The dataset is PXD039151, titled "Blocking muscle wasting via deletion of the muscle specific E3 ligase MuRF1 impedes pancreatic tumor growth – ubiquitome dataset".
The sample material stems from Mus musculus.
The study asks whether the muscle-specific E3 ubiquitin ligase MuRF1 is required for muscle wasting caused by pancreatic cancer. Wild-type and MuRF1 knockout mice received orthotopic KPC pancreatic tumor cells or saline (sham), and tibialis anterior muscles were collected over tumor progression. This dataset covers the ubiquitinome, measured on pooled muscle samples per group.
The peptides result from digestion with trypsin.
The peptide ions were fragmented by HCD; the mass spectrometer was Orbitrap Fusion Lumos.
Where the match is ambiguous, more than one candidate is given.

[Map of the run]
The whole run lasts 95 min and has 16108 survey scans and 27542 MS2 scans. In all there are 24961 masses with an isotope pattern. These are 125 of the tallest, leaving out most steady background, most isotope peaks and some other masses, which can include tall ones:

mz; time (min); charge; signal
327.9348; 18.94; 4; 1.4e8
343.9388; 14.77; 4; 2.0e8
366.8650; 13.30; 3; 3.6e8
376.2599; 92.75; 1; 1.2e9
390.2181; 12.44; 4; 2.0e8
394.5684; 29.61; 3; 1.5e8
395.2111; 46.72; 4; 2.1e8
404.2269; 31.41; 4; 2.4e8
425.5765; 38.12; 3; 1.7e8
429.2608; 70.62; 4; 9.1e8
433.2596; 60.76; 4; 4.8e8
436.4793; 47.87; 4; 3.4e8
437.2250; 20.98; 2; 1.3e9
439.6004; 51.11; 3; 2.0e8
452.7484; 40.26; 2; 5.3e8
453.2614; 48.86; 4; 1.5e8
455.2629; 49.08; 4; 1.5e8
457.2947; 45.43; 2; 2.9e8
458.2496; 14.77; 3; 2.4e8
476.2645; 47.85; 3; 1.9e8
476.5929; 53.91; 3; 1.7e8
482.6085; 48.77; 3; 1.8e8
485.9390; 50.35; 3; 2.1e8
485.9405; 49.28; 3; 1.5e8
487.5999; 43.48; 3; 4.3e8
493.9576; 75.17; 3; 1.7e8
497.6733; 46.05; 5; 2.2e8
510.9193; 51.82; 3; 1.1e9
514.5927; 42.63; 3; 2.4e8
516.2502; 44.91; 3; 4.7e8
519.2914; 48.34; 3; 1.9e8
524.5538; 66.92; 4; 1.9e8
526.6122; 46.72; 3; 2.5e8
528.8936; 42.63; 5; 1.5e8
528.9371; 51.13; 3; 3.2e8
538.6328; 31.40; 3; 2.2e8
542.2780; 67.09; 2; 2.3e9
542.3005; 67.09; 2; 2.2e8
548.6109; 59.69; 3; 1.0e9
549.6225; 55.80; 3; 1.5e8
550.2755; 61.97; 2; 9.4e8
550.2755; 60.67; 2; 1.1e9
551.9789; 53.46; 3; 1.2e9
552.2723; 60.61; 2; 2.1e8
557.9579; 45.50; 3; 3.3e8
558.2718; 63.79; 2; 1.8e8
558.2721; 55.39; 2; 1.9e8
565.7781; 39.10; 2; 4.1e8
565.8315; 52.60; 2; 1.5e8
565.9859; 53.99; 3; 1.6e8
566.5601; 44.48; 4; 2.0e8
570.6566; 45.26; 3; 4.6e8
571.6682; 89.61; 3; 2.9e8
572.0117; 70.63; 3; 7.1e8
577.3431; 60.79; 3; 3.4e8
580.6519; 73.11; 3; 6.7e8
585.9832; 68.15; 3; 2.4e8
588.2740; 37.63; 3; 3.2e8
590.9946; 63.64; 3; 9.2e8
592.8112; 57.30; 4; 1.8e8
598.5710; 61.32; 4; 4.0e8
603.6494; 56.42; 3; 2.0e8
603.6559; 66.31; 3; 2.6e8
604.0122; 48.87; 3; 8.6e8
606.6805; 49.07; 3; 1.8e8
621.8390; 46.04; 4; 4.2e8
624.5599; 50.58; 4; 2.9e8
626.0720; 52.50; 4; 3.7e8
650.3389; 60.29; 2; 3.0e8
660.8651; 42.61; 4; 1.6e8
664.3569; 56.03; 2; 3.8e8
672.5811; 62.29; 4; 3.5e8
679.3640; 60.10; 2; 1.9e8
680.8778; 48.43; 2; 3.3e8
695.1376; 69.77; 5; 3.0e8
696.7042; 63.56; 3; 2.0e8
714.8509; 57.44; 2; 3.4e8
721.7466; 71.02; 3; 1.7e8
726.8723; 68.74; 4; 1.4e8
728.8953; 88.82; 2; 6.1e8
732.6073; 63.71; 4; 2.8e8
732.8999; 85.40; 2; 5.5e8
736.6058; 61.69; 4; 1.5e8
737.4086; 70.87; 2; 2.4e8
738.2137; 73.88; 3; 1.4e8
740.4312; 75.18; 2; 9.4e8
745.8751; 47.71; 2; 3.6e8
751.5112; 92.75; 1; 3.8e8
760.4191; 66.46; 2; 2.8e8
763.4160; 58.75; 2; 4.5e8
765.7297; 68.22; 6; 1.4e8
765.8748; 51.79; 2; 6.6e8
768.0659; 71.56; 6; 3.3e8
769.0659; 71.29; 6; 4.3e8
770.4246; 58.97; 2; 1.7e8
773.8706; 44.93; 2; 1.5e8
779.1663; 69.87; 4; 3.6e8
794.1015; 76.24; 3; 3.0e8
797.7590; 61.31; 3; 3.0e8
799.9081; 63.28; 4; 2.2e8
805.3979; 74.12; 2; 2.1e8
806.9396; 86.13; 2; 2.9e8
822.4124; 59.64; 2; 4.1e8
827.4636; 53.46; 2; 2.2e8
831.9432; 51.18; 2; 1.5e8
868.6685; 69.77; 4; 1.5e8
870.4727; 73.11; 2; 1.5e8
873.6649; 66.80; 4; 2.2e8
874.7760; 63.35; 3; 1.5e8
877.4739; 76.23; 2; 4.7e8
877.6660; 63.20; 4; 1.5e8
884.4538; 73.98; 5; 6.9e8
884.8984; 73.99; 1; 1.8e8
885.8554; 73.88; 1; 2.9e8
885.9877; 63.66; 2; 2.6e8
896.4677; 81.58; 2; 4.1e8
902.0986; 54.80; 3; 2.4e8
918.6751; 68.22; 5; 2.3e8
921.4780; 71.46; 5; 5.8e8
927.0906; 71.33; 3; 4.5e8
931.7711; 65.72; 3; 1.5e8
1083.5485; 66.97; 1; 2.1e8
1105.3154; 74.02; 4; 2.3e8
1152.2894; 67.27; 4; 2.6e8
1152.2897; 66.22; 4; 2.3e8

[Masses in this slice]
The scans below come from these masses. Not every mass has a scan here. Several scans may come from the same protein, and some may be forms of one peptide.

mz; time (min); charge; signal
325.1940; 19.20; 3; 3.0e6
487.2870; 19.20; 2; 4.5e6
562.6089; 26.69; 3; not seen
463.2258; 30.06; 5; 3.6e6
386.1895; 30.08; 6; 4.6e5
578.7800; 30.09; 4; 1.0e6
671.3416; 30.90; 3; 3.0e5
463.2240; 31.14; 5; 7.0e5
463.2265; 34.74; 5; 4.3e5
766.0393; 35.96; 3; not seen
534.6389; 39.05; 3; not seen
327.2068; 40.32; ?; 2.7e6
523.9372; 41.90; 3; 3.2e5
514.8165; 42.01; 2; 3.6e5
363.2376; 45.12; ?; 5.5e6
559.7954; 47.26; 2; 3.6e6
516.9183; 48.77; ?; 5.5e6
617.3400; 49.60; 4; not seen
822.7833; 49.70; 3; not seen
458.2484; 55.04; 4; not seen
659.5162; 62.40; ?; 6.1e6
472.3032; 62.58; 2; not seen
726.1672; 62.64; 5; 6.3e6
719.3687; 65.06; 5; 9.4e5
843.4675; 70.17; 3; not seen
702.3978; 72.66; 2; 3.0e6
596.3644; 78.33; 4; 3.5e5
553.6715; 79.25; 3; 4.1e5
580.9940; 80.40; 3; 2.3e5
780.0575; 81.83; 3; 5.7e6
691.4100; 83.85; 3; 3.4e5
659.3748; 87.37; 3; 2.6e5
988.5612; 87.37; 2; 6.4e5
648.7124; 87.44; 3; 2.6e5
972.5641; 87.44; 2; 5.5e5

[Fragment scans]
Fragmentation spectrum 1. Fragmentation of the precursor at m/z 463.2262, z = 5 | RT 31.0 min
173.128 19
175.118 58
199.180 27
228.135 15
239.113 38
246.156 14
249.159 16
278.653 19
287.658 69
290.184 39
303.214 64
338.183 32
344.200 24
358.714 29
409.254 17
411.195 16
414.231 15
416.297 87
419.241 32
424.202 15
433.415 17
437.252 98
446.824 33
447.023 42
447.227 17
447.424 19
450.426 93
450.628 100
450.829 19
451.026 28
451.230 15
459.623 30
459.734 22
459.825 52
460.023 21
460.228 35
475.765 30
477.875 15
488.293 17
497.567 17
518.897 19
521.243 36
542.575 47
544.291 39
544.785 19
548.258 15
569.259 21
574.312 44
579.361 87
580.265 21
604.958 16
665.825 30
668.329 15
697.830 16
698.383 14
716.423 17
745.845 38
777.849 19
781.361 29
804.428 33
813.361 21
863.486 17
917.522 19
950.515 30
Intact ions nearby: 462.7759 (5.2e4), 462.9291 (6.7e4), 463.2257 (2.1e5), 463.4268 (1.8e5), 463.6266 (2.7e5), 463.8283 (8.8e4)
Rank 1: HTVVHLAC(+57.02)M(+15.99)C(+57.02)HSFHYIKR
Estimated probability: 99%
Other contenders: -
Source protein: Very-long-chain enoyl-CoA reductase (Tecr, Q9CY27)
Identified fragments: precursor-CH4SO 5+ isotope 450.628, b4 437.252, precursor-CH4SO 5+ 450.426, y4 579.361, y3 416.297, b5 2+ 287.658, y2 303.214, y1 175.118, precursor-NH3 5+ 459.825, y12 3+ 542.575, b5 574.312, y4 2+ 290.184, y8 2+ 544.291, b2 239.113, y11-CH4SO 2+ 745.845, precursor-NH3 5+ 2nd isotope 460.228, b3 338.183, b4-H2O 419.241, y7 950.515, y10-CH4SO 2+ 665.825, precursor-H2O 5+ 459.623, y7 2+ 475.765, y5 2+ 358.714, y12-CH4SO 2+ 781.361, precursor-CH4SO 5+ 3rd isotope 451.026, b6 2+ 344.200, b8 2+ 459.734, y12 2+ 813.361, y13 3+ 580.265, precursor-NH3 5+ isotope 460.023, y11 2+ 777.849, y11 3+ 518.897, b5-H2O 2+ 278.653, precursor-CH4SO 5+ 2nd isotope 450.829, a4 409.254, y5 716.423, y6 863.486, y10 2+ 697.830

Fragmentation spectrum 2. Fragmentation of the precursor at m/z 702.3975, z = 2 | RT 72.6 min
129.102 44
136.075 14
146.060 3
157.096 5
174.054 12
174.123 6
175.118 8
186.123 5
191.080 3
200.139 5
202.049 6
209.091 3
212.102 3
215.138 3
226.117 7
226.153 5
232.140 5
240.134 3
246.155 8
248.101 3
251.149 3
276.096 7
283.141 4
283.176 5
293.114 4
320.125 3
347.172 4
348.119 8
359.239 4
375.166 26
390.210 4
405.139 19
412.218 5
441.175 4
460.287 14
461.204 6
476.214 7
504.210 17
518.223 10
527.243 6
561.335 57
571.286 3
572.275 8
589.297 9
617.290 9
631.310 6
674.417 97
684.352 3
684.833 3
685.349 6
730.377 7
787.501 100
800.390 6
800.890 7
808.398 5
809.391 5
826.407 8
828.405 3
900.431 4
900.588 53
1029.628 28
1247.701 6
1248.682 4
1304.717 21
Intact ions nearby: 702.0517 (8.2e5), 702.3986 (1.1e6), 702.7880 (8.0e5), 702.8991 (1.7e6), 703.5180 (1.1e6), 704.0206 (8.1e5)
Rank 1: KMDELLKAASLGK
Estimated probability: 90%
Other contenders: -
Source protein: Coiled-coil domain containing 191 (Ccdc191, J3QQ27)
Identified fragments: y8 787.501, y7 674.417, y9 900.588, y1-H2O 129.102, y10 1029.628, b3 375.166, b4 504.210, b5 617.290, a5 589.297, a4 476.214, b6 730.377, internal KA 200.139, y2-H2O 186.123, a3 347.172

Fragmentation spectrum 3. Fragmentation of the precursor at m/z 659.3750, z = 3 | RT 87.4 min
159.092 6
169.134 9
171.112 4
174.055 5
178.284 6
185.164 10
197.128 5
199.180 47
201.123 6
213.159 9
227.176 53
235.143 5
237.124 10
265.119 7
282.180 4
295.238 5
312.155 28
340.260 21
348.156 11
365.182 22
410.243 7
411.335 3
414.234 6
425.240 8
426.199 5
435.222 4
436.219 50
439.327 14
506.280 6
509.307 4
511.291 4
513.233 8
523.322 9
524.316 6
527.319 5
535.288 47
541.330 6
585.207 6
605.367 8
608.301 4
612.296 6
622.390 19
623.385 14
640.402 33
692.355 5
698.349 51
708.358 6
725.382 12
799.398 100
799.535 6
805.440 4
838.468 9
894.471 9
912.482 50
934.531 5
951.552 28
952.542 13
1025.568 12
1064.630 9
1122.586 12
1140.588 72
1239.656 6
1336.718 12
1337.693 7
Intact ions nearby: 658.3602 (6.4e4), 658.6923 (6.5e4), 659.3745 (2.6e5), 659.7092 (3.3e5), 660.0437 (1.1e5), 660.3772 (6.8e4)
Rank 1: LLIVSNPVDILTYVAW(+31.99)K
Estimated probability: 90%
Other contenders: -
Source protein: L-lactate dehydrogenase A chain (Ldha, P06151)
Identified fragments: y6 799.398, y9 1140.588, b2 227.176, y5 698.349, y7 912.482, y3 436.219, y4 535.288, a2 199.180, b6 640.402, internal PVD 312.155, b9 951.552, y2 365.182, b3 340.260, b6-H2O 622.390, b4 439.327, y9-H2O 1122.586, y8 1025.568, y11 1336.718, y2-NH3 348.156, internal TY-CO 237.124, internal IV-CO 185.164, internal IV 213.159, y7-H2O 894.471, internal PV-CO 169.134, b10 1064.630, internal PVDI 425.240, internal TY 265.119, internal IVSN 414.234, immonium W 159.092, y10 1239.656, internal PV 197.128, internal NPVD 426.199, b9-NH3 934.531, internal TYVA 435.222, internal VA 171.112, a4 411.335

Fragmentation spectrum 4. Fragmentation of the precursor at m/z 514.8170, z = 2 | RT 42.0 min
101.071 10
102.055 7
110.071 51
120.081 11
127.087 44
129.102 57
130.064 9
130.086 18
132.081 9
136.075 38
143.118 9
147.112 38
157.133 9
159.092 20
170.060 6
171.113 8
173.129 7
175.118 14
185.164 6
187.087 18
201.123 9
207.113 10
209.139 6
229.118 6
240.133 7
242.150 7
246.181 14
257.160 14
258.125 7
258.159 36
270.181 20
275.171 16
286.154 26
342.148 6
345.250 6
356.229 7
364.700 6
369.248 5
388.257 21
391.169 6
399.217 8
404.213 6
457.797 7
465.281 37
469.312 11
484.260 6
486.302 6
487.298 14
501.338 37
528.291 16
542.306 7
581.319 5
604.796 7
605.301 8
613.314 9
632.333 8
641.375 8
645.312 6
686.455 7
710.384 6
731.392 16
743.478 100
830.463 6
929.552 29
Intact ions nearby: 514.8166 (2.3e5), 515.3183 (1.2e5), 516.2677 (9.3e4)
Rank 1: VWK(+114.04)ILQK
Estimated probability: 99%
Other contenders: -
Source protein: Phosphorylase b kinase regulatory subunit alpha, skeletal muscle isoform (Phka1, P18826) (or a close relative)
Identified fragments: y5 743.478, y1-H2O 129.102, y1 147.112, y4 501.338, y6 2+ 465.281, a2 258.159, y6 929.552, b2 286.154, y3 388.257, immonium W 159.092, y1-NH3 130.086, b3 528.291, y2 275.171, y2-H2O 257.160, internal K(+114.04)IL 469.312, immonium Q 101.071, b4 641.375, internal WK(+114.04)I 542.306, internal LQ 242.150, internal K(+114.04)I 356.229

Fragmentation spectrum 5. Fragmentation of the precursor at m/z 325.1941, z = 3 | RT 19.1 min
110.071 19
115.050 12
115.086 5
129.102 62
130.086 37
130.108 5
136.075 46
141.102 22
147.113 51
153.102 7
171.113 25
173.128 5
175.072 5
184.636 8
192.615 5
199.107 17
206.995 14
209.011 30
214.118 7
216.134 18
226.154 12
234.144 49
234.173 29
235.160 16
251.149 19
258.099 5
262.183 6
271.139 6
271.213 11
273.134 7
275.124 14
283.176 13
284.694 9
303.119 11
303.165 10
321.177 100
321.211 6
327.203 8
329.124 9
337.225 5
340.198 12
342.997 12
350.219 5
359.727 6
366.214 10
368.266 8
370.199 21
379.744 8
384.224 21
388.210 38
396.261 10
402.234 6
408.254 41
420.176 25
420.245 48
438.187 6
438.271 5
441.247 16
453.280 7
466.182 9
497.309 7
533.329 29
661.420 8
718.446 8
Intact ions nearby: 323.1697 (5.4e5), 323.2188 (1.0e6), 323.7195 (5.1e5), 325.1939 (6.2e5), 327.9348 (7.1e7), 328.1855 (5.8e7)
Rank 1: TPK(+114.04)IVSSK
Estimated probability: 99%
Other contenders: -
Source protein: L-lactate dehydrogenase A chain (Ldha, P06151)
Identified fragments: y3 321.177, y1-H2O 129.102, y1 147.113, y2 234.144, y4 420.245, y1-NH3 130.086, y5 533.329, a2 171.113, y2-H2O 216.134, b2 199.107, b3 441.247, y3-H2O 303.165, b5 2+ 327.203, internal PK(+114.04)I 453.280, y4-H2O 402.234

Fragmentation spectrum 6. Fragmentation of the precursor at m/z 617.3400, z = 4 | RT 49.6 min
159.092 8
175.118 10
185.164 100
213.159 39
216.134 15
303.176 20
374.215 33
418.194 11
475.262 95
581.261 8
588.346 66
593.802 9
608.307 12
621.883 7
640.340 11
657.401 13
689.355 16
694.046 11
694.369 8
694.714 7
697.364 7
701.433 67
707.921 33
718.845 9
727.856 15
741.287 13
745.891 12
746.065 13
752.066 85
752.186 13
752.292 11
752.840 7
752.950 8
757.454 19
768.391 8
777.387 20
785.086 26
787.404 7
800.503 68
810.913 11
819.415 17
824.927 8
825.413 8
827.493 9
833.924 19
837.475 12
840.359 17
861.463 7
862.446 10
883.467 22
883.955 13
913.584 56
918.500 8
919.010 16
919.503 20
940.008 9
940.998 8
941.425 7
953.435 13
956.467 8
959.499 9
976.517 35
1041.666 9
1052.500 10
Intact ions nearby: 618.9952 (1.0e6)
Rank 1: IVSSKDYC(+57.02)VTANSKLVIITAGAR
Estimated probability: 99%
Other contenders: -
Source protein: L-lactate dehydrogenase A chain (Ldha, P06151)
Identified fragments: a2 185.164, y5 475.262, y21 3+ 752.066, y8 800.503, y7 701.433, y6 588.346, y9 913.584, b2 213.159, y18 2+ 976.517, y4 374.215, y14 2+ 707.921, y22 3+ 785.086, b16 2+ 883.467, b14 2+ 777.387, y3 303.176, b15 2+ 833.924, y15 2+ 757.454, y17 2+ 919.010, internal SK 216.134, y13 2+ 657.401, b8 953.435, y16 2+ 837.475, y19 3+ 694.046, internal SSKD 418.194, b9 1052.500, y1 175.118, y10 1041.666, b17 2+ 940.008, b14-H2O 2+ 768.391, b15-NH3 2+ 825.413, b15-H2O 2+ 824.927, y12 2+ 621.883

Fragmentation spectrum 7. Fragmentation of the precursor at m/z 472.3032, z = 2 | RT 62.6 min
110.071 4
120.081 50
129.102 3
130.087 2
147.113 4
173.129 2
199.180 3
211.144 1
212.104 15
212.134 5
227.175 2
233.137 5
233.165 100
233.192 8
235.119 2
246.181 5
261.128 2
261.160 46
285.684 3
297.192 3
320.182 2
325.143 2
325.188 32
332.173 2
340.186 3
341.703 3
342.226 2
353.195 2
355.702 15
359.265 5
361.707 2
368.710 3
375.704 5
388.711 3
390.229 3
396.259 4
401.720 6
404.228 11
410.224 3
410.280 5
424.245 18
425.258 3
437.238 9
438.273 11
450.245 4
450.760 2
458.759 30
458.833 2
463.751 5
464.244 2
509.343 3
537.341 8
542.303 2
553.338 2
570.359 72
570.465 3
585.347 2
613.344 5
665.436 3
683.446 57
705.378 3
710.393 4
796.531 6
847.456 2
Rank 1: FIIPNIVK
Estimated probability: 99%
Other contenders: -
Source protein: L-lactate dehydrogenase A chain (Ldha, P06151)
Identified fragments: a2 233.165, y5 570.359, y6 683.446, immonium F 120.081, b2 261.160, internal IPN 325.188, internal PN 212.104, internal IIPN 438.273, y7 796.531, y3 359.265, y2 246.181, y1 147.113, y5 2+ 285.684, y1-H2O 129.102, internal II-CO 199.180, y6 2+ 342.226, y5-NH3 553.338, internal II 227.175, y1-NH3 130.087, internal IP 211.144

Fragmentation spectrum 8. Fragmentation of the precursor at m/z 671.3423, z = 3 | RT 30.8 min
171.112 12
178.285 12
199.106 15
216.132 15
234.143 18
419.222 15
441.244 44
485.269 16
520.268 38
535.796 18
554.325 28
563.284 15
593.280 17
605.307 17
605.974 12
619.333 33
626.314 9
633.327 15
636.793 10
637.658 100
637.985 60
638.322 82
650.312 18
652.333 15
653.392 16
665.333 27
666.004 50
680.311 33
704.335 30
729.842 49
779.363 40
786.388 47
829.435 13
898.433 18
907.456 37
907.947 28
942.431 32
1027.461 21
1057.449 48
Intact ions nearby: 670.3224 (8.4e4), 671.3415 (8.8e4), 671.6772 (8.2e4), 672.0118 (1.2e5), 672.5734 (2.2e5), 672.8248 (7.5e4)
Compared with scan 5, this peptide measures about 1038.44 Da heavier. Shared peaks include that scan's b2, b3 and y2.
Rank 1: TPK(+114.04)IVSSKDYC(+57.02)VTANSK
Estimated probability: 99%
Other contenders: -
Source protein: L-lactate dehydrogenase A chain (Ldha, P06151)
Identified fragments: y16 3+ 637.658, y13 2+ 729.842, y9 1057.449, y14 2+ 786.388, b3 441.244, y7 779.363, y5 520.268, y15 2+ 907.456, y6 619.333, y12 2+ 680.311, y8 942.431, b4 554.325, precursor-H2O 3+ 665.333, y2 234.143, b9 2+ 535.796, y15-H2O 2+ 898.433, y10 2+ 593.280, y15 3+ 605.307, b5 653.392, y2-H2O 216.132, b2 199.106, y4 419.222, a2 171.112, y11 2+ 636.793

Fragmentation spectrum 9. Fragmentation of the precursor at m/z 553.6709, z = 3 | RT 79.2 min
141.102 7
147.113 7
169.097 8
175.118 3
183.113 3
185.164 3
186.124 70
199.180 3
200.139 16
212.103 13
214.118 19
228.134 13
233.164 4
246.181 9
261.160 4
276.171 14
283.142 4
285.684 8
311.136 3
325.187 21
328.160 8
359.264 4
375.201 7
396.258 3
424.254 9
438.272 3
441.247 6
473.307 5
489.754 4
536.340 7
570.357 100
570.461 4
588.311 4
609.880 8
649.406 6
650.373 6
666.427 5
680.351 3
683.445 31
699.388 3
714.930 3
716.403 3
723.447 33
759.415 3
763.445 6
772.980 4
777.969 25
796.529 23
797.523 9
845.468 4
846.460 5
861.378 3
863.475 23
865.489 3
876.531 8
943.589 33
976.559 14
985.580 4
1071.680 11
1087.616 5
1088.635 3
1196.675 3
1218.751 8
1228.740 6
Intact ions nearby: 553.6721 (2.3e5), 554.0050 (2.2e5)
Compared with scan 7, the neutral mass is about 715.40 Da heavier. The peaks in common include scan 7's y1, y2, y3, y5, y5 2+, y6 and y7. Shifted by that mass: that scan's b2 to 976.559 (b8 here).
Rank 1: NVNIFKFIIPNIVK
Estimated probability: 99%
Other contenders: -
Source protein: L-lactate dehydrogenase A chain (Ldha, P06151)
Identified fragments: y5 570.357, a2 186.124, y12 2+ 723.447, y8 943.589, y6 683.445, b7 863.475, y7 796.529, internal IPN 325.187, b2 214.118, internal NI-CO 200.139, b8 976.559, internal FK 276.171, internal NI 228.134, internal PN 212.103, y9 1071.680, internal PNIV 424.254, y2 246.181, y10 1218.751, b3 328.160, y10 2+ 609.880, y5 2+ 285.684, internal NIF 375.201, y1 147.113, b4 441.247, y11 2+ 666.427, y4 473.307, internal IF-CO 233.164, y13 2+ 772.980, b7-H2O 845.468, b5 588.311, internal IF 261.160, y3 359.264, b6 716.403, y12-NH3 2+ 714.930, b3-NH3 311.136, internal IIPN 438.272, b6-NH3 699.388

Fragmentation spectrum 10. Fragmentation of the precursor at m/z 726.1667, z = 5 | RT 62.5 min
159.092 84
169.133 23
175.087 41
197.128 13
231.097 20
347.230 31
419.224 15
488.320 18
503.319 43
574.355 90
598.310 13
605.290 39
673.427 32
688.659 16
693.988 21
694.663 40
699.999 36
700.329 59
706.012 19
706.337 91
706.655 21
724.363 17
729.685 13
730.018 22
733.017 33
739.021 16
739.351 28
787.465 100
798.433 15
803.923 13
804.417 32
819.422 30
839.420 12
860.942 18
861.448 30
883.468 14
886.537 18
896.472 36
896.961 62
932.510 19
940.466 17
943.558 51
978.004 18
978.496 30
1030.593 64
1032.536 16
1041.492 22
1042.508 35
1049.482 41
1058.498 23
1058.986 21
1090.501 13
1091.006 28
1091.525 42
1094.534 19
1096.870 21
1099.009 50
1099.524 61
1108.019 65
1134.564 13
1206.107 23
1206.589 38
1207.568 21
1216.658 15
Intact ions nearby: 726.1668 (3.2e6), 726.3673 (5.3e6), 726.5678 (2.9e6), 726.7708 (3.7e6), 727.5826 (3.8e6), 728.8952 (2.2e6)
Rank 1: no peptide assigned

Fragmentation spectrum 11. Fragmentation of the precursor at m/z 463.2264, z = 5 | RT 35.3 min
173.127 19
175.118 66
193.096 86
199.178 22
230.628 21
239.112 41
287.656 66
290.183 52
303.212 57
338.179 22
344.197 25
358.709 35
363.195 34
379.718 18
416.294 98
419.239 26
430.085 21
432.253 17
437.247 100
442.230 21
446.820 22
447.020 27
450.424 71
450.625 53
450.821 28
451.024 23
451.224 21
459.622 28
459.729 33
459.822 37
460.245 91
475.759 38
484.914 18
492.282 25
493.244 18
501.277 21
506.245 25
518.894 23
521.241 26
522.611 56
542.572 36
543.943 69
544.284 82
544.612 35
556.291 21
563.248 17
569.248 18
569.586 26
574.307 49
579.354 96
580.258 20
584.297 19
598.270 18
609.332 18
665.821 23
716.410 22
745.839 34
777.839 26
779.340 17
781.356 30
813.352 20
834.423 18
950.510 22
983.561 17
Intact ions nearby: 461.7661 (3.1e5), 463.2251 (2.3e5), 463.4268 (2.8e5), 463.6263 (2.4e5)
The same precursor as scan 1, but 4 min later. Shared peaks include that scan's y7, y7 2+, y8 2+, y11 2+, y11 3+, y12 2+, y12 3+ and y13 3+.
Rank 1: HTVVHLAC(+57.02)M(+15.99)C(+57.02)HSFHYIKR
Estimated probability: 99%
Other contenders: -
Source protein: Very-long-chain enoyl-CoA reductase (Tecr, Q9CY27)
Identified fragments: b4 437.247, y3 416.294, y4 579.354, y8 2+ 544.284, precursor-CH4SO 5+ 450.424, b5 2+ 287.656, y1 175.118, y2 303.212, precursor-CH4SO 5+ isotope 450.625, y4 2+ 290.183, b5 574.307, b2 239.112, y7 2+ 475.759, precursor-NH3 5+ 459.822, y12 3+ 542.572, y5 2+ 358.709, y8 3+ 363.195, y11-CH4SO 2+ 745.839, b8 2+ 459.729, y12-CH4SO 2+ 781.356, precursor-H2O 5+ 459.622, precursor-CH4SO 5+ 2nd isotope 450.821, y11 2+ 777.839, b4-H2O 419.239, b6 2+ 344.197, y11 3+ 518.894, precursor-CH4SO 5+ 3rd isotope 451.024, b3 338.179, y5 716.410, y7 950.510, b5-H2O 556.291, y12 2+ 813.352, y13 3+ 580.258, b7 2+ 379.718

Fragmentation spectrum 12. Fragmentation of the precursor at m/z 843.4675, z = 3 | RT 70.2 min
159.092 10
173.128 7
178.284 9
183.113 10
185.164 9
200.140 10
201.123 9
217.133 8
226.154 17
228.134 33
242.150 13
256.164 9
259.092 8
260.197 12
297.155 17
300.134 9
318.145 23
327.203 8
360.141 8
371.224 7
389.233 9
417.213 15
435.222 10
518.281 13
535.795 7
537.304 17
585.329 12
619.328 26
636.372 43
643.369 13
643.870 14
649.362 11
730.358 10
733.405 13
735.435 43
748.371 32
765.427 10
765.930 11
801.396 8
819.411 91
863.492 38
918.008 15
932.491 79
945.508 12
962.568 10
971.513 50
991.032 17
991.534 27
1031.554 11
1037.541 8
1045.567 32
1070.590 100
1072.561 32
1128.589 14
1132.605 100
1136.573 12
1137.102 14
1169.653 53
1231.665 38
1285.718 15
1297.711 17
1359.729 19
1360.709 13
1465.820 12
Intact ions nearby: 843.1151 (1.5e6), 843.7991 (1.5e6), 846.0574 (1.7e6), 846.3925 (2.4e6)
Rank 1: FSTVPKPDVVVQVSILAETEEIK
Estimated probability: 99%
Other contenders: -
Source protein: Phosphorylase b kinase regulatory subunit alpha, skeletal muscle isoform (Phka1, P18826)
Identified fragments: y10 1132.605, b10 1070.590, y7 819.411, y8 932.491, b11 1169.653, b9 971.513, internal PKPDVV 636.372, y11 1231.665, internal VQ 228.134, y9 1045.567, y6 748.371, y5 619.328, b3-H2O 318.145, y12 1359.729, internal PK 226.154, b12 1297.711, internal PKPDV 537.304, b4-H2O 417.213, b14-H2O 2+ 733.405, y4 518.281, y2 260.197, b11 2+ 585.329, b12 2+ 649.362, y6-H2O 730.358, b4 435.222, y21 3+ 765.427, internal TV-H2O 183.113, internal VQ-CO 200.140, y3 389.233, internal TV 201.123, y7-H2O 801.396, internal VVQ 327.203, internal ETE 360.141, internal EE 259.092, b10 2+ 535.795, y3-H2O 371.224, internal TV-CO 173.128

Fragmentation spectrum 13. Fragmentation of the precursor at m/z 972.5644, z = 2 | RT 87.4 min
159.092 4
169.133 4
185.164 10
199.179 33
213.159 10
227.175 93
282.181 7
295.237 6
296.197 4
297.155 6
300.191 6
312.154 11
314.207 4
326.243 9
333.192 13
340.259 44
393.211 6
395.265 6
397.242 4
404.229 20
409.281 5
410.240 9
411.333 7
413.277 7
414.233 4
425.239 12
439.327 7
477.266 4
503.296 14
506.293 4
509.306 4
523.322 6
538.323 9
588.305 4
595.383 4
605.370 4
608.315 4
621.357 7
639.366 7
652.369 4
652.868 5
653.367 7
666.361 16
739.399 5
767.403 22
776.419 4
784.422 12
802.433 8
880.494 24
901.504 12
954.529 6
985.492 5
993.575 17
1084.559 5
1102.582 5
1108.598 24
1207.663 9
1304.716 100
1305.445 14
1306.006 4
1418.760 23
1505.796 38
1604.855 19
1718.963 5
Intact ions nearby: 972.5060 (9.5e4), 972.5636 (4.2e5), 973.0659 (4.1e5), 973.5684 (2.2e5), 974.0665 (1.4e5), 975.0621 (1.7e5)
Against scan 3, the neutral mass is about 31.99 Da lighter. Recurring here: scan 3's b2, b3 and b4. Moved by the same mass: that scan's y2 to 333.192, y3 to 404.229, y4 to 503.296, y5 to 666.361, y6 to 767.403.
Rank 1: LLIVSNPVDILTYVAWK
Estimated probability: 99%
Other contenders: -
Source protein: L-lactate dehydrogenase A chain (Ldha, P06151)
Identified fragments: y11 1304.716, b2 227.175, b3 340.259, y13 1505.796, a2 199.179, y9 1108.598, y7 880.494, y12 1418.760, y6 767.403, y3 404.229, y14 1604.855, y8 993.575, y5 666.361, y4 503.296, y2 333.192, internal PVDI 425.239, internal PVD 312.154, internal IV-CO 185.164, internal IV 213.159, y10 1207.663, internal PVDIL 538.323, internal LIV 326.243, y11 2+ isotope 653.367, a4 411.333, internal PVDILT 639.366, internal IVS-H2O 282.181, internal LIVS 413.277, b4 439.327, internal IVS 300.191, y11 2+ 652.868, internal IVSN 414.233, immonium W 159.092

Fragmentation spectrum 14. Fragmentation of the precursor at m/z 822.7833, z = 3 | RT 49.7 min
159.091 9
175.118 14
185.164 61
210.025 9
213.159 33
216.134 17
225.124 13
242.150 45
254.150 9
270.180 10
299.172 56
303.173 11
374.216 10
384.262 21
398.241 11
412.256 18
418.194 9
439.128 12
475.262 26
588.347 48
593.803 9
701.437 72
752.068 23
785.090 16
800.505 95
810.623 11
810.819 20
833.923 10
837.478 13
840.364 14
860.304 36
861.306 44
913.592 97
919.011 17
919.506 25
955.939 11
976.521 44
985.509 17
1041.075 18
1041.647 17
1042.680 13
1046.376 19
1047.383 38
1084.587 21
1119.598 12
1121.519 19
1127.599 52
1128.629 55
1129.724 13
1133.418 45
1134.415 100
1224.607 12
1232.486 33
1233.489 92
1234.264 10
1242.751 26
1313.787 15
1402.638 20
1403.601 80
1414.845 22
Same neutral mass as scan 6, at another charge and at about the same time. The peaks in common include that scan's y7, y8, y9, y16 2+, y17 2+, y18 2+, y21 3+ and y22 3+.
Rank 1: IVSSKDYC(+57.02)VTANSKLVIITAGAR
Estimated probability: 99%
Other contenders: -
Source protein: L-lactate dehydrogenase A chain (Ldha, P06151)
Identified fragments: y9 913.592, y8 800.505, y7 701.437, a2 185.164, y21 2+ 1127.599, y6 588.347, y18 2+ 976.521, b2 213.159, y12 1242.751, y5 475.262, y17 2+ isotope 919.506, y21 3+ 752.068, y14 1414.845, y17 2+ 919.011, y22 3+ 785.090, y13 1313.787, y1 175.118, y16 2+ 837.478, internal DYC(+57.02) 439.128, b11 1224.607, y3 303.173, b15 2+ 833.923, y4 374.216, internal SSKD 418.194

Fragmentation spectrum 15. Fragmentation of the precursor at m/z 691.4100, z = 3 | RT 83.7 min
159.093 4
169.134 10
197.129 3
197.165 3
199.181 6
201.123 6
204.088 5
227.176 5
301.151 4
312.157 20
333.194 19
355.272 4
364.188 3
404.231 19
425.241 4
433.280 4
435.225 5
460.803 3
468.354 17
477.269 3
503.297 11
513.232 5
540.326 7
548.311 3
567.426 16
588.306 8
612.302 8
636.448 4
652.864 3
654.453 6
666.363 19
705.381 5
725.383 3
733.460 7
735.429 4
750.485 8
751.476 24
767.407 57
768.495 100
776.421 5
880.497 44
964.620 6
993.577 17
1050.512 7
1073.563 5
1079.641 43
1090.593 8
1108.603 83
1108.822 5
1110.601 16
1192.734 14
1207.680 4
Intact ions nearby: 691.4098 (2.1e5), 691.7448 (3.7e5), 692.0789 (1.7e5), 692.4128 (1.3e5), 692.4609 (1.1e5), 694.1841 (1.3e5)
Relative to scan 13, the neutral mass is about 128.09 Da heavier. Recurring here: that scan's y4, y5, y6, y7, y8, y9, y10 and y11 2+. Moved by the same mass: scan 13's b2 to 355.272 (b3 here), b3 to 468.354 (b4 here), b4 to 567.426 (b5 here).
Rank 1: KLLIVSNPVDILTYVAWK
Estimated probability: 99%
Other contenders: -
Source protein: L-lactate dehydrogenase A chain (Ldha, P06151)
Identified fragments: b7 768.495, y9 1108.603, y6 767.407, y7 880.497, b10 1079.641, b7-NH3 751.476, internal PVD 312.157, y3 404.231, y5 666.363, y2 333.194, y8 993.577, b4 468.354, b5 567.426, b11 1192.734, y4 503.297, b3-H2O 2+ 169.134, b7-H2O 750.485, y9-H2O 1090.593, b10 2+ 540.326, b9 964.620, internal LL-CO 199.181, b6 654.453, internal TYVA 435.225, internal LL 227.176, b3 355.272, immonium W 159.093, internal PVDI 425.241, y10 1207.680, b8 2+ 433.280, b6-H2O 636.448, internal VSN 301.151, internal TYV 364.188, y11 2+ 652.864, internal PV 197.129, internal LTYV 477.269

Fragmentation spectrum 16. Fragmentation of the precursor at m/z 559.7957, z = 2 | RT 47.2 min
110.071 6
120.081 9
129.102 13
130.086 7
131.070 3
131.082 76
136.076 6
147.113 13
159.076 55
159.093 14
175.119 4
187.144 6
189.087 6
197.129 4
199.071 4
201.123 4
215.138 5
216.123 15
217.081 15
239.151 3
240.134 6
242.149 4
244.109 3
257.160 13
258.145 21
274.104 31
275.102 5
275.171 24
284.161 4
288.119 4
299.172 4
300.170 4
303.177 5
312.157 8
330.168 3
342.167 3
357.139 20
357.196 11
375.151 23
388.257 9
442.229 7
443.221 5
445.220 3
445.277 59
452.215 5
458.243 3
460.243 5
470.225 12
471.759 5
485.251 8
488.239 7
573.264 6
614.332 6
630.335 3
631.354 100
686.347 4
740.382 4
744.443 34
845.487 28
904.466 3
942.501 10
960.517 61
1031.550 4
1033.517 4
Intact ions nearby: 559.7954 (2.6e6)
Rank 1: SADTLWGIQK
Estimated probability: 99%
Other contenders: -
Source protein: L-lactate dehydrogenase A chain (Ldha, P06151)
Identified fragments: y5 631.354, a2 131.082, y8 960.517, y4 445.277, b2 159.076, y6 744.443, b3 274.104, y7 845.487, y2 275.171, b4 375.151, y2-NH3 258.145, b4-H2O 357.139, internal DT 217.081, immonium W 159.093, y1-H2O 129.102, y1 147.113, y2-H2O 257.160, b5-H2O 470.225, y8-H2O 942.501, y3 388.257, internal WGIQ 485.251, internal DTL-H2O 312.157, b5 488.239, y1-NH3 130.086, internal DT-CO 189.087, y5-NH3 614.332, internal TL-CO 187.144, a5 460.243, y8-H2O 2+ 471.759, internal TL 215.138, internal ADT 288.119, internal GIQ 299.172, internal IQ 242.149, internal LW 300.170, y9 1031.550, internal DT-H2O 199.071, internal TL-H2O 197.129, internal WG 244.109, internal DTL 330.168, internal TLWG 458.243

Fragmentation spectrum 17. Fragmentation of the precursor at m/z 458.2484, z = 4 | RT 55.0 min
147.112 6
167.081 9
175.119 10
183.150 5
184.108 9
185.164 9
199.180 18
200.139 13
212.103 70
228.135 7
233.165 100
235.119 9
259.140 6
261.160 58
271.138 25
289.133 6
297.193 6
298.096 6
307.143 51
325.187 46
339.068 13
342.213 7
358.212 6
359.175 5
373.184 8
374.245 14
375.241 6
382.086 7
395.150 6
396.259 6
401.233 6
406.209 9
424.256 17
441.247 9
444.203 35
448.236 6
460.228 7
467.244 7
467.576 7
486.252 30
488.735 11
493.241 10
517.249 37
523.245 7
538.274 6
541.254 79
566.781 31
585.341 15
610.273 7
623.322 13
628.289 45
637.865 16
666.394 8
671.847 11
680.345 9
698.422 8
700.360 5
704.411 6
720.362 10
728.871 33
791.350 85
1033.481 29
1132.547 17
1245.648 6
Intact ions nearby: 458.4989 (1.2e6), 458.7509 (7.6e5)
Against scan 7, this peptide measures about 886.37 Da heavier. Shared peaks include that scan's b2 and y1. Moved by the same mass, divided by the ion's charge: scan 7's y2 to 1132.547 (y8 here), y3 to 1245.648 (y9 here), y5 2+ to 728.871 (y11 2+ here).
Rank 1: FIIPNIVK(+114.04)YSPHC(+57.02)K
Estimated probability: 99%
Other contenders: -
Source protein: L-lactate dehydrogenase A chain (Ldha, P06151)
Identified fragments: a2 233.165, y6 791.350, y4 541.254, internal PN 212.103, b2 261.160, y2 307.143, internal IPN 325.187, y5 628.289, y7 2+ 517.249, y3 444.203, y11 2+ 728.871, y8 2+ 566.781, y11 3+ 486.252, y7 1033.481, internal PNIV 424.256, y8 1132.547, b5 585.341, b3 374.245, y9 2+ 623.322, internal NI-CO 200.139, internal K(+114.04)YS 493.241, y11-NH3 2+ 720.362, internal PN-CO 184.108, internal K(+114.04)Y 406.209, y10 2+ 680.345, internal PH 235.119, b6 698.422, internal PNIVK(+114.04) 666.394, y5-H2O 610.273, internal VK(+114.04) 342.213, internal NI 228.135, y4-H2O 523.245, y1 147.112, internal HC(+57.02) 298.096, y9 1245.648, internal PHC(+57.02) 395.150, y2-H2O 289.133

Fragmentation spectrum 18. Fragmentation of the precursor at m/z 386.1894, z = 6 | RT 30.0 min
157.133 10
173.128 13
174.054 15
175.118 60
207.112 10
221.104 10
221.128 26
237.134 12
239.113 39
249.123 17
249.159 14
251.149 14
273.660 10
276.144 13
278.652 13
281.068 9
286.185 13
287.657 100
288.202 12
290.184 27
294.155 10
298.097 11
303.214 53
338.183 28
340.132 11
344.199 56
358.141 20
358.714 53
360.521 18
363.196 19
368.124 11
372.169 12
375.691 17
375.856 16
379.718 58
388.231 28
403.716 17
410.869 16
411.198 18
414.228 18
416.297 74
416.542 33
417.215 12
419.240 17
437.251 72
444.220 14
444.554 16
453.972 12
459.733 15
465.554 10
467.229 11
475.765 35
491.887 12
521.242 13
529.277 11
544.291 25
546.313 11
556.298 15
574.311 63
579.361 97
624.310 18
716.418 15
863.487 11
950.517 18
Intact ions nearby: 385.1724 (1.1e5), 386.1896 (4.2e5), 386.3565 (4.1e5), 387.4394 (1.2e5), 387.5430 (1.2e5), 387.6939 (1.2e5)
The same neutral mass as scan 1, in a different charge state. Recurring here: that scan's y4, y4 2+, y5, y5 2+, y6, y7, y7 2+ and y8 2+.
Rank 1: HTVVHLAC(+57.02)M(+15.99)C(+57.02)HSFHYIKR
Estimated probability: 99%
Other contenders: -
Source protein: Very-long-chain enoyl-CoA reductase (Tecr, Q9CY27)
Identified fragments: b5 2+ 287.657, y4 579.361, y3 416.297, b4 437.251, b5 574.311, y1 175.118, b7 2+ 379.718, b6 2+ 344.199, y5 2+ 358.714, y2 303.214, b2 239.113, y7 2+ 475.765, y9 3+ 416.542, b3 338.183, y4 2+ 290.184, y8 2+ 544.291, y8 3+ 363.196, y7 950.517, y9 2+ 624.310, b4-H2O 419.240, y5 716.418, b5-H2O 556.298, b8 2+ 459.733, internal HL 251.149, y2-NH3 286.185, b5-H2O 2+ 278.652, internal HSF 372.169, internal VH 237.134, internal C(+57.02)H 298.097, y6 863.487, a5 546.313, y10 3+ 465.554, b2-H2O 221.104

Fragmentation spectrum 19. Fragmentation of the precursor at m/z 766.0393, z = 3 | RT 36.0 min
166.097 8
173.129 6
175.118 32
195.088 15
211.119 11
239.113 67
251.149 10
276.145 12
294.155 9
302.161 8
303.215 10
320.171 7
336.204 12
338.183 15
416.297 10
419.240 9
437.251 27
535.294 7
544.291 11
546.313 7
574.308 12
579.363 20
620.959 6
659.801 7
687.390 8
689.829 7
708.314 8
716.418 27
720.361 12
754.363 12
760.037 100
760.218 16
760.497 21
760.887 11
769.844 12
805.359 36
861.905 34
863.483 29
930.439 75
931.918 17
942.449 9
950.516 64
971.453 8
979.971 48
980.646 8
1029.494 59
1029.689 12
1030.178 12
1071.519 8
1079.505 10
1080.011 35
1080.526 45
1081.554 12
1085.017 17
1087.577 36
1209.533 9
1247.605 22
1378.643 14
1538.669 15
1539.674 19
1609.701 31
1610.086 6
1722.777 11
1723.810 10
Against scan 18, the neutral mass is about 16.00 Da lighter. Shared peaks include that scan's y1, y2, y3, y4, y5, y6, y7 and y8 2+.
Rank 1: HTVVHLAC(+57.02)MC(+57.02)HSFHYIKR
Estimated probability: 99%
Other contenders: -
Source protein: Very-long-chain enoyl-CoA reductase (Tecr, Q9CY27)
Identified fragments: precursor-H2O 3+ 760.037, y14 2+ 930.439, b2 239.113, y7 950.516, y16 2+ 1029.494, y15 2+ 979.971, y12 2+ 805.359, y8 1087.577, y17 2+ 1080.011, y13 2+ 861.905, y1 175.118, y12 1609.701, y6 863.483, b4 437.251, y5 716.418, y9 1247.605, y4 579.363, y11 isotope 1539.674, b15-H2O 2+ 931.918, y11 1538.669, b3 338.183, y10 1378.643, internal VVH 336.204, b5 574.308, y11 2+ 769.844, a2 211.119, y13 1722.777, y8 2+ 544.291, internal HL 251.149, y3 416.297, y2 303.215, b4-H2O 419.240, b10 1209.533, y15-NH3 2+ 971.453, b6 687.390, b12-H2O 2+ 708.314, y17-NH3 2+ 1071.519, b3-H2O 320.171, y8-H2O 2+ 535.294, a5 546.313, y10 2+ 689.829

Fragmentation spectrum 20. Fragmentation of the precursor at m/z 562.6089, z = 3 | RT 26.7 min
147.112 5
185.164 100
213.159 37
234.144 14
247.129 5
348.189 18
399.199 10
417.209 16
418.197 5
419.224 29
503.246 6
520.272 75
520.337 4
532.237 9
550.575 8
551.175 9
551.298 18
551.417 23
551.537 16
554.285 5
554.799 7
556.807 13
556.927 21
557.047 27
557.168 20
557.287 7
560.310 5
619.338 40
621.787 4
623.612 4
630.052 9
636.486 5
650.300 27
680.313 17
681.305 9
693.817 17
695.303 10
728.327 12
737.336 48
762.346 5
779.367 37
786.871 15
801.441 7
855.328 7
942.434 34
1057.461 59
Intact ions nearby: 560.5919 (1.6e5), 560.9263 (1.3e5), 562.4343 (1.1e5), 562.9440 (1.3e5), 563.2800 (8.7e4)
Against scan 8, this peptide measures about 326.20 Da lighter. Recurring here: that scan's y2, y4, y5, y6, y7, y8 and y9.
Rank 1: IVSSK(+114.04)DYC(+57.02)VTANSK
Estimated probability: 99%
Other contenders: -
Source protein: L-lactate dehydrogenase A chain (Ldha, P06151)
Identified fragments: a2 185.164, y5 520.272, y9 1057.461, y12 2+ 737.336, y6 619.338, b2 213.159, y7 779.367, y8 942.434, y4 419.224, y10 2+ 650.300, precursor-NH3 3+ 556.927, y3 348.189, y11 2+ 693.817, internal SSK(+114.04) 417.209, y13 2+ 786.871, y2 234.144, y12-H2O 2+ 728.327, internal SSK(+114.04)-H2O 399.199, internal SSK(+114.04)D 532.237, y5-NH3 503.246, y7-NH3 762.346, y1 147.112

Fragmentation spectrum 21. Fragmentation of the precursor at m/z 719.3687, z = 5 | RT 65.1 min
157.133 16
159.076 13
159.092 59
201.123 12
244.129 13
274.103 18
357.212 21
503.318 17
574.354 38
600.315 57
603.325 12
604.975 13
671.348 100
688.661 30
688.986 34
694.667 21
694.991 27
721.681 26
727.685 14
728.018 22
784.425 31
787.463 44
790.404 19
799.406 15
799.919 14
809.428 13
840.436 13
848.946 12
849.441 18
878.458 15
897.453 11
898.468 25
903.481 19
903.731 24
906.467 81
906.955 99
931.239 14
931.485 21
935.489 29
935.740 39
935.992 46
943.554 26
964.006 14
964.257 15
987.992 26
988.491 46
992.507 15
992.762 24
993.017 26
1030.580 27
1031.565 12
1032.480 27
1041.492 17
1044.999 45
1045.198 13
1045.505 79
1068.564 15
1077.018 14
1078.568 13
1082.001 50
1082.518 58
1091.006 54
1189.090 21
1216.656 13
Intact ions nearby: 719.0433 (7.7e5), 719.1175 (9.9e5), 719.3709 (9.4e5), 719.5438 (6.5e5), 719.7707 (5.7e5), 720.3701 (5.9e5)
Rank 1: LGVHALSC(+57.02)HGWVLGEHGD(-18.01)SSVPVWSGVNVAGVSLK
Estimated probability: 10%
Other contenders: LGVHALS(-18.01)C(+57.02)HGWVLGEHGDSSVPVWSGVNVAGVSLK, probability 5%; LGVHALSC(+57.02)HGWVLGEHGDS(-18.01)SVPVWSGVNVAGVSLK, probability 5%; LGVHALSC(+57.02)HGWVLGEHGDSS(-18.01)VPVWSGVNVAGVSLK, probability 5%
Source protein: L-lactate dehydrogenase A chain (Ldha, P06151), if the peptide is right
Identified fragments for the leading candidate: immonium W 159.092, y12-NH3 2+ 600.315, b21 2+ 1091.006, b21-H2O 2+ 1082.001, y8 787.463, y6 574.354, b20-H2O 2+ 1032.480, y11 1030.580, y10 943.554, b21 3+ isotope 728.018, b20 3+ 694.667, b23 2+ 1189.090, internal GVSL 357.212, b20 2+ 1041.492, y5 503.318, b21 3+ 727.685, y12 1216.656, internal SGV 244.129

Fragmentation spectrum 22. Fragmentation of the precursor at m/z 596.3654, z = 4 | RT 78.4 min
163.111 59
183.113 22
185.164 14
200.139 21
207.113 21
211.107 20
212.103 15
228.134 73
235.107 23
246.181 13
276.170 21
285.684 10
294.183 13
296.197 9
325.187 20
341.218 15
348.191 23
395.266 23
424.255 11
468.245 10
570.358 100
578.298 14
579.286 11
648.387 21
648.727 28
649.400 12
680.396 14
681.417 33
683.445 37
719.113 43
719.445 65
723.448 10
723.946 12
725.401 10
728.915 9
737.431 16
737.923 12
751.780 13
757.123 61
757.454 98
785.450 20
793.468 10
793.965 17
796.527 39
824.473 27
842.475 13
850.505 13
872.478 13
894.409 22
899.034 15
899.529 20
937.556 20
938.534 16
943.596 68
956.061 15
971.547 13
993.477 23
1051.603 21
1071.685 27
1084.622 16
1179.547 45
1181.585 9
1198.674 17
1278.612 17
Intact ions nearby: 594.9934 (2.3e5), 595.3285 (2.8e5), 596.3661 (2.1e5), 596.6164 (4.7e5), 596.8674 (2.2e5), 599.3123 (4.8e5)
Compared with scan 9, the neutral mass is about 723.44 Da heavier. Shared peaks include that scan's y2, y5, y5 2+, y6, y7, y8, y9 and y12 2+. Shifted by that mass: scan 9's b2 to 937.556 (b8 here), b3 to 1051.603 (b9 here).
Rank 1: LNLVQRNVNIFKFIIPNIVK
Estimated probability: 99%
Other contenders: -
Source protein: L-lactate dehydrogenase A chain (Ldha, P06151)
Identified fragments: y5 570.358, y19 3+ isotope 757.454, b2 228.134, y8 943.596, y18 3+ isotope 719.445, y19 3+ 757.123, y18 3+ 719.113, y7 796.527, y6 683.445, y17 3+ 681.417, y16 3+ isotope 648.727, y9 1071.685, y16 3+ 648.387, a2 200.139, internal FK 276.170, b9 1051.603, y15-NH3 2+ 899.529, internal IPN 325.187, b8 937.556, b2-NH3 211.107, b13-NH3 2+ 785.450, b13 2+ 793.965, b3 341.218, internal PN 212.103, b14 2+ 850.505, y2 246.181, y12 2+ isotope 723.946, internal PNIV 424.255, y5 2+ 285.684, y12 2+ 723.448

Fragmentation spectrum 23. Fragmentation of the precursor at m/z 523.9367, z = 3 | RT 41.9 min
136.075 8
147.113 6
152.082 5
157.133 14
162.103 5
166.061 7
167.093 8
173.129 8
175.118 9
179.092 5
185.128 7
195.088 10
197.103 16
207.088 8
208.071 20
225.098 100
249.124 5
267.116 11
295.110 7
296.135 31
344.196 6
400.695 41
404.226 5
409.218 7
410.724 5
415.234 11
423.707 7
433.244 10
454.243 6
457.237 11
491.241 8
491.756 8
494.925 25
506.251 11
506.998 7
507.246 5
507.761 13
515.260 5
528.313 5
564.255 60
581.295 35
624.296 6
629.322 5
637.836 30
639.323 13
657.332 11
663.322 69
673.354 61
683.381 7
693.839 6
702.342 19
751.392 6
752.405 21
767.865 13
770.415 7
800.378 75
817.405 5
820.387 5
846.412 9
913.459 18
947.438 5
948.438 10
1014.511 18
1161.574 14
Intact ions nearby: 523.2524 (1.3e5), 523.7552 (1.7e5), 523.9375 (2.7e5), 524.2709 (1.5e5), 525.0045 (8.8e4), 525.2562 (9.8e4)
Rank 1: SHAIFTIHVC(+57.02)QTR
Estimated probability: 99%
Other contenders: -
Source protein: Kinesin-like protein KIF21A (Kif21a, Q9QXL2)
Identified fragments: b2 225.098, y6 800.378, y5 663.322, y11 2+ 673.354, y4 564.255, y6 2+ 400.695, y9 2+ 581.295, b3 296.135, y10 2+ 637.836, y12 3+ 494.925, b7-H2O 752.405, y8 1014.511, y7 913.459, a2 197.103, internal AI-CO 157.133, y9 1161.574, b6-H2O 639.323, y8 2+ 507.761, b6 657.332, y7 2+ 457.237, internal AIFT 433.244, y1 175.118, b2-H2O 207.088, b4 409.218, internal AI 185.128, b7 770.415, b8 2+ 454.243, internal FT 249.124, y10-NH3 2+ 629.322, y3 404.226

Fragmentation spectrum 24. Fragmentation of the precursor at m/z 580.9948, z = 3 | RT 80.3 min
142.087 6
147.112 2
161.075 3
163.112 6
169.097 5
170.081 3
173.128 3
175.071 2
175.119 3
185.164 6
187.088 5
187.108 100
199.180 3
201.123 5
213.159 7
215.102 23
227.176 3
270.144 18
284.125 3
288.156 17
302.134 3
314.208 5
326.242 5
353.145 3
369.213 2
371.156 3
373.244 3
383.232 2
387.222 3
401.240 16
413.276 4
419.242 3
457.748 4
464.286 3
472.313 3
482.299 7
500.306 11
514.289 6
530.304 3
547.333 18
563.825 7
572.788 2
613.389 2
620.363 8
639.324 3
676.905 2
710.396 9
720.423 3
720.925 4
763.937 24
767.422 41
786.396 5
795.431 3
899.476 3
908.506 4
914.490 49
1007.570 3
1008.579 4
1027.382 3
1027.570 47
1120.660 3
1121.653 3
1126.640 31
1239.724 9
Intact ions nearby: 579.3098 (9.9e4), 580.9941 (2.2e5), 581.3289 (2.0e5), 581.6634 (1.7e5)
Rank 1: K(+114.04)TSAIKNGLPPPEFK
Estimated probability: 45%
Other contenders: -
Source protein: Kinesin-like protein KIF21A (Kif21a, Q9QXL2), if the peptide is right
Identified fragments: b8 914.490, b9 1027.570, y10 1126.640, y11 1239.724, y11 2+ 620.363, y10 2+ 563.825, b9 2+ 514.289, b8 2+ 457.748, y1 147.112

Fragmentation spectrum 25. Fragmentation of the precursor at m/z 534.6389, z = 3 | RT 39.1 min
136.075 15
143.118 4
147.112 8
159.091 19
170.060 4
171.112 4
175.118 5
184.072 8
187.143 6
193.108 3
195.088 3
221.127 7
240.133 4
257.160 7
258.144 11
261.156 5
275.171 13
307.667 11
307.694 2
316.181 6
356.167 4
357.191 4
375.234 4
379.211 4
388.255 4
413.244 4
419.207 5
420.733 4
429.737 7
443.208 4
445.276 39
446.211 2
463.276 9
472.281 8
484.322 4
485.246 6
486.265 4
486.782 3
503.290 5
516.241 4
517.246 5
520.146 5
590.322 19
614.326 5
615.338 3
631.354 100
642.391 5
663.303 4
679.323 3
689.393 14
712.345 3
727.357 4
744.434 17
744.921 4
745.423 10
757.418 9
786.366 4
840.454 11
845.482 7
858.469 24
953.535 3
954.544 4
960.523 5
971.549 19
Against scan 16, the neutral mass is about 483.32 Da heavier. Shared peaks include scan 16's y1, y2, y3, y4, y5, y6, y7 and y8. Shifted by that mass: that scan's b2 to 642.391 (b5 here), b3 to 757.418 (b6 here), b4 to 858.469 (b7 here), b5 to 971.549 (b8 here).
Rank 1: LKK(+114.04)SADTLWGIQK
Estimated probability: 65%
Other contenders: LK(+114.04)KSADTLWGIQK, probability 35%
Source protein: L-lactate dehydrogenase A chain (Ldha, P06151)
Identified fragments for the leading candidate: y5 631.354, y4 445.276, b7 858.469, immonium W 159.091, b8 971.549, y6 744.434, y2 275.171, b7-H2O 840.454, y2-NH3 258.144, y5-NH3 2+ 307.667, b6 757.418, y1 147.112, b7 2+ 429.737, y7 845.482, y2-H2O 257.160, internal WGIQ 485.246, y5 2+ 316.181, y5-NH3 614.326, b5 642.391, y8 960.523, internal GI 171.112, y12 2+ 744.921, b7-H2O 2+ 420.733, y3 388.255, internal LWG 357.191, b6 2+ 379.211, internal GI-CO 143.118, internal K(+114.04)SAD 516.241, b3 484.322, b8-H2O 953.535

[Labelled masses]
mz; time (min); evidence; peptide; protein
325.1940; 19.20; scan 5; TPK(+114.04)IVSSK; Ldha
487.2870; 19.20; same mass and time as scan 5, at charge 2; TPK(+114.04)IVSSK; Ldha
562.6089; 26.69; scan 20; IVSSK(+114.04)DYC(+57.02)VTANSK; Ldha
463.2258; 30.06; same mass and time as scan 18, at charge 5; HTVVHLAC(+57.02)M(+15.99)C(+57.02)HSFHYIKR; Tecr
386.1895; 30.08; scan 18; HTVVHLAC(+57.02)M(+15.99)C(+57.02)HSFHYIKR; Tecr
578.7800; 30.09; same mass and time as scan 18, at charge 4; HTVVHLAC(+57.02)M(+15.99)C(+57.02)HSFHYIKR; Tecr
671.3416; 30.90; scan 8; TPK(+114.04)IVSSKDYC(+57.02)VTANSK; Ldha
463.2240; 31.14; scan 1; HTVVHLAC(+57.02)M(+15.99)C(+57.02)HSFHYIKR; Tecr
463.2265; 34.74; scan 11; HTVVHLAC(+57.02)M(+15.99)C(+57.02)HSFHYIKR; Tecr
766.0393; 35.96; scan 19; HTVVHLAC(+57.02)MC(+57.02)HSFHYIKR; Tecr
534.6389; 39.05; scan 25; LKK(+114.04)SADTLWGIQK (site uncertain); Ldha
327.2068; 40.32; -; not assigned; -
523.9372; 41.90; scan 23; SHAIFTIHVC(+57.02)QTR; Kif21a
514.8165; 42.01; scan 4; VWK(+114.04)ILQK; Phka1 (or a close relative)
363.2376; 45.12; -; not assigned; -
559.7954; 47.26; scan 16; SADTLWGIQK; Ldha
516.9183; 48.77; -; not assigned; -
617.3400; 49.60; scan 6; IVSSKDYC(+57.02)VTANSKLVIITAGAR; Ldha
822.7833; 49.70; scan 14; IVSSKDYC(+57.02)VTANSKLVIITAGAR; Ldha
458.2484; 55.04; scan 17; FIIPNIVK(+114.04)YSPHC(+57.02)K; Ldha
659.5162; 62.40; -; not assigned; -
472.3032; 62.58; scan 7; FIIPNIVK; Ldha
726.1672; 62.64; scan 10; not assigned; -
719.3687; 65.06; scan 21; LGVHALSC(+57.02)HGWVLGEHGD(-18.01)SSVPVWSGVNVAGVSLK (only a guess); Ldha, if the peptide is right
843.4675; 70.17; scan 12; FSTVPKPDVVVQVSILAETEEIK; Phka1
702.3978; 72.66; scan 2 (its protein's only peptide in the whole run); KMDELLKAASLGK; Ccdc191 (rests on one peptide)
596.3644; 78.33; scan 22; LNLVQRNVNIFKFIIPNIVK; Ldha
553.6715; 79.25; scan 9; NVNIFKFIIPNIVK; Ldha
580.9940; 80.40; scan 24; K(+114.04)TSAIKNGLPPPEFK (only a guess); Kif21a, if the peptide is right
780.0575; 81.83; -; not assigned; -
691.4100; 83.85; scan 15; KLLIVSNPVDILTYVAWK; Ldha
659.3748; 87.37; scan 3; LLIVSNPVDILTYVAW(+31.99)K; Ldha
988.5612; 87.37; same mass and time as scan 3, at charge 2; LLIVSNPVDILTYVAW(+31.99)K; Ldha
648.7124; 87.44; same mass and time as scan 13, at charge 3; LLIVSNPVDILTYVAWK; Ldha
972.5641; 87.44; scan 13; LLIVSNPVDILTYVAWK; Ldha

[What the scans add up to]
- Scans 3, 5, 6, 7, 8, 9, 13, 14, 15, 16, 17, 20, 22 and 25: 12 peptides of L-lactate dehydrogenase A chain (Ldha, P06151). These scans cover residues 74-99, 107-149 and 316-328 of its 332 residues. Scan 21 may belong here too.
- Scans 4 and 12: 2 peptides of Phosphorylase b kinase regulatory subunit alpha, skeletal muscle isoform (Phka1, P18826). These scans cover residues 430-452 and 1093-1099 of its 1241 residues. 1 of the peptides could also come from a close relative.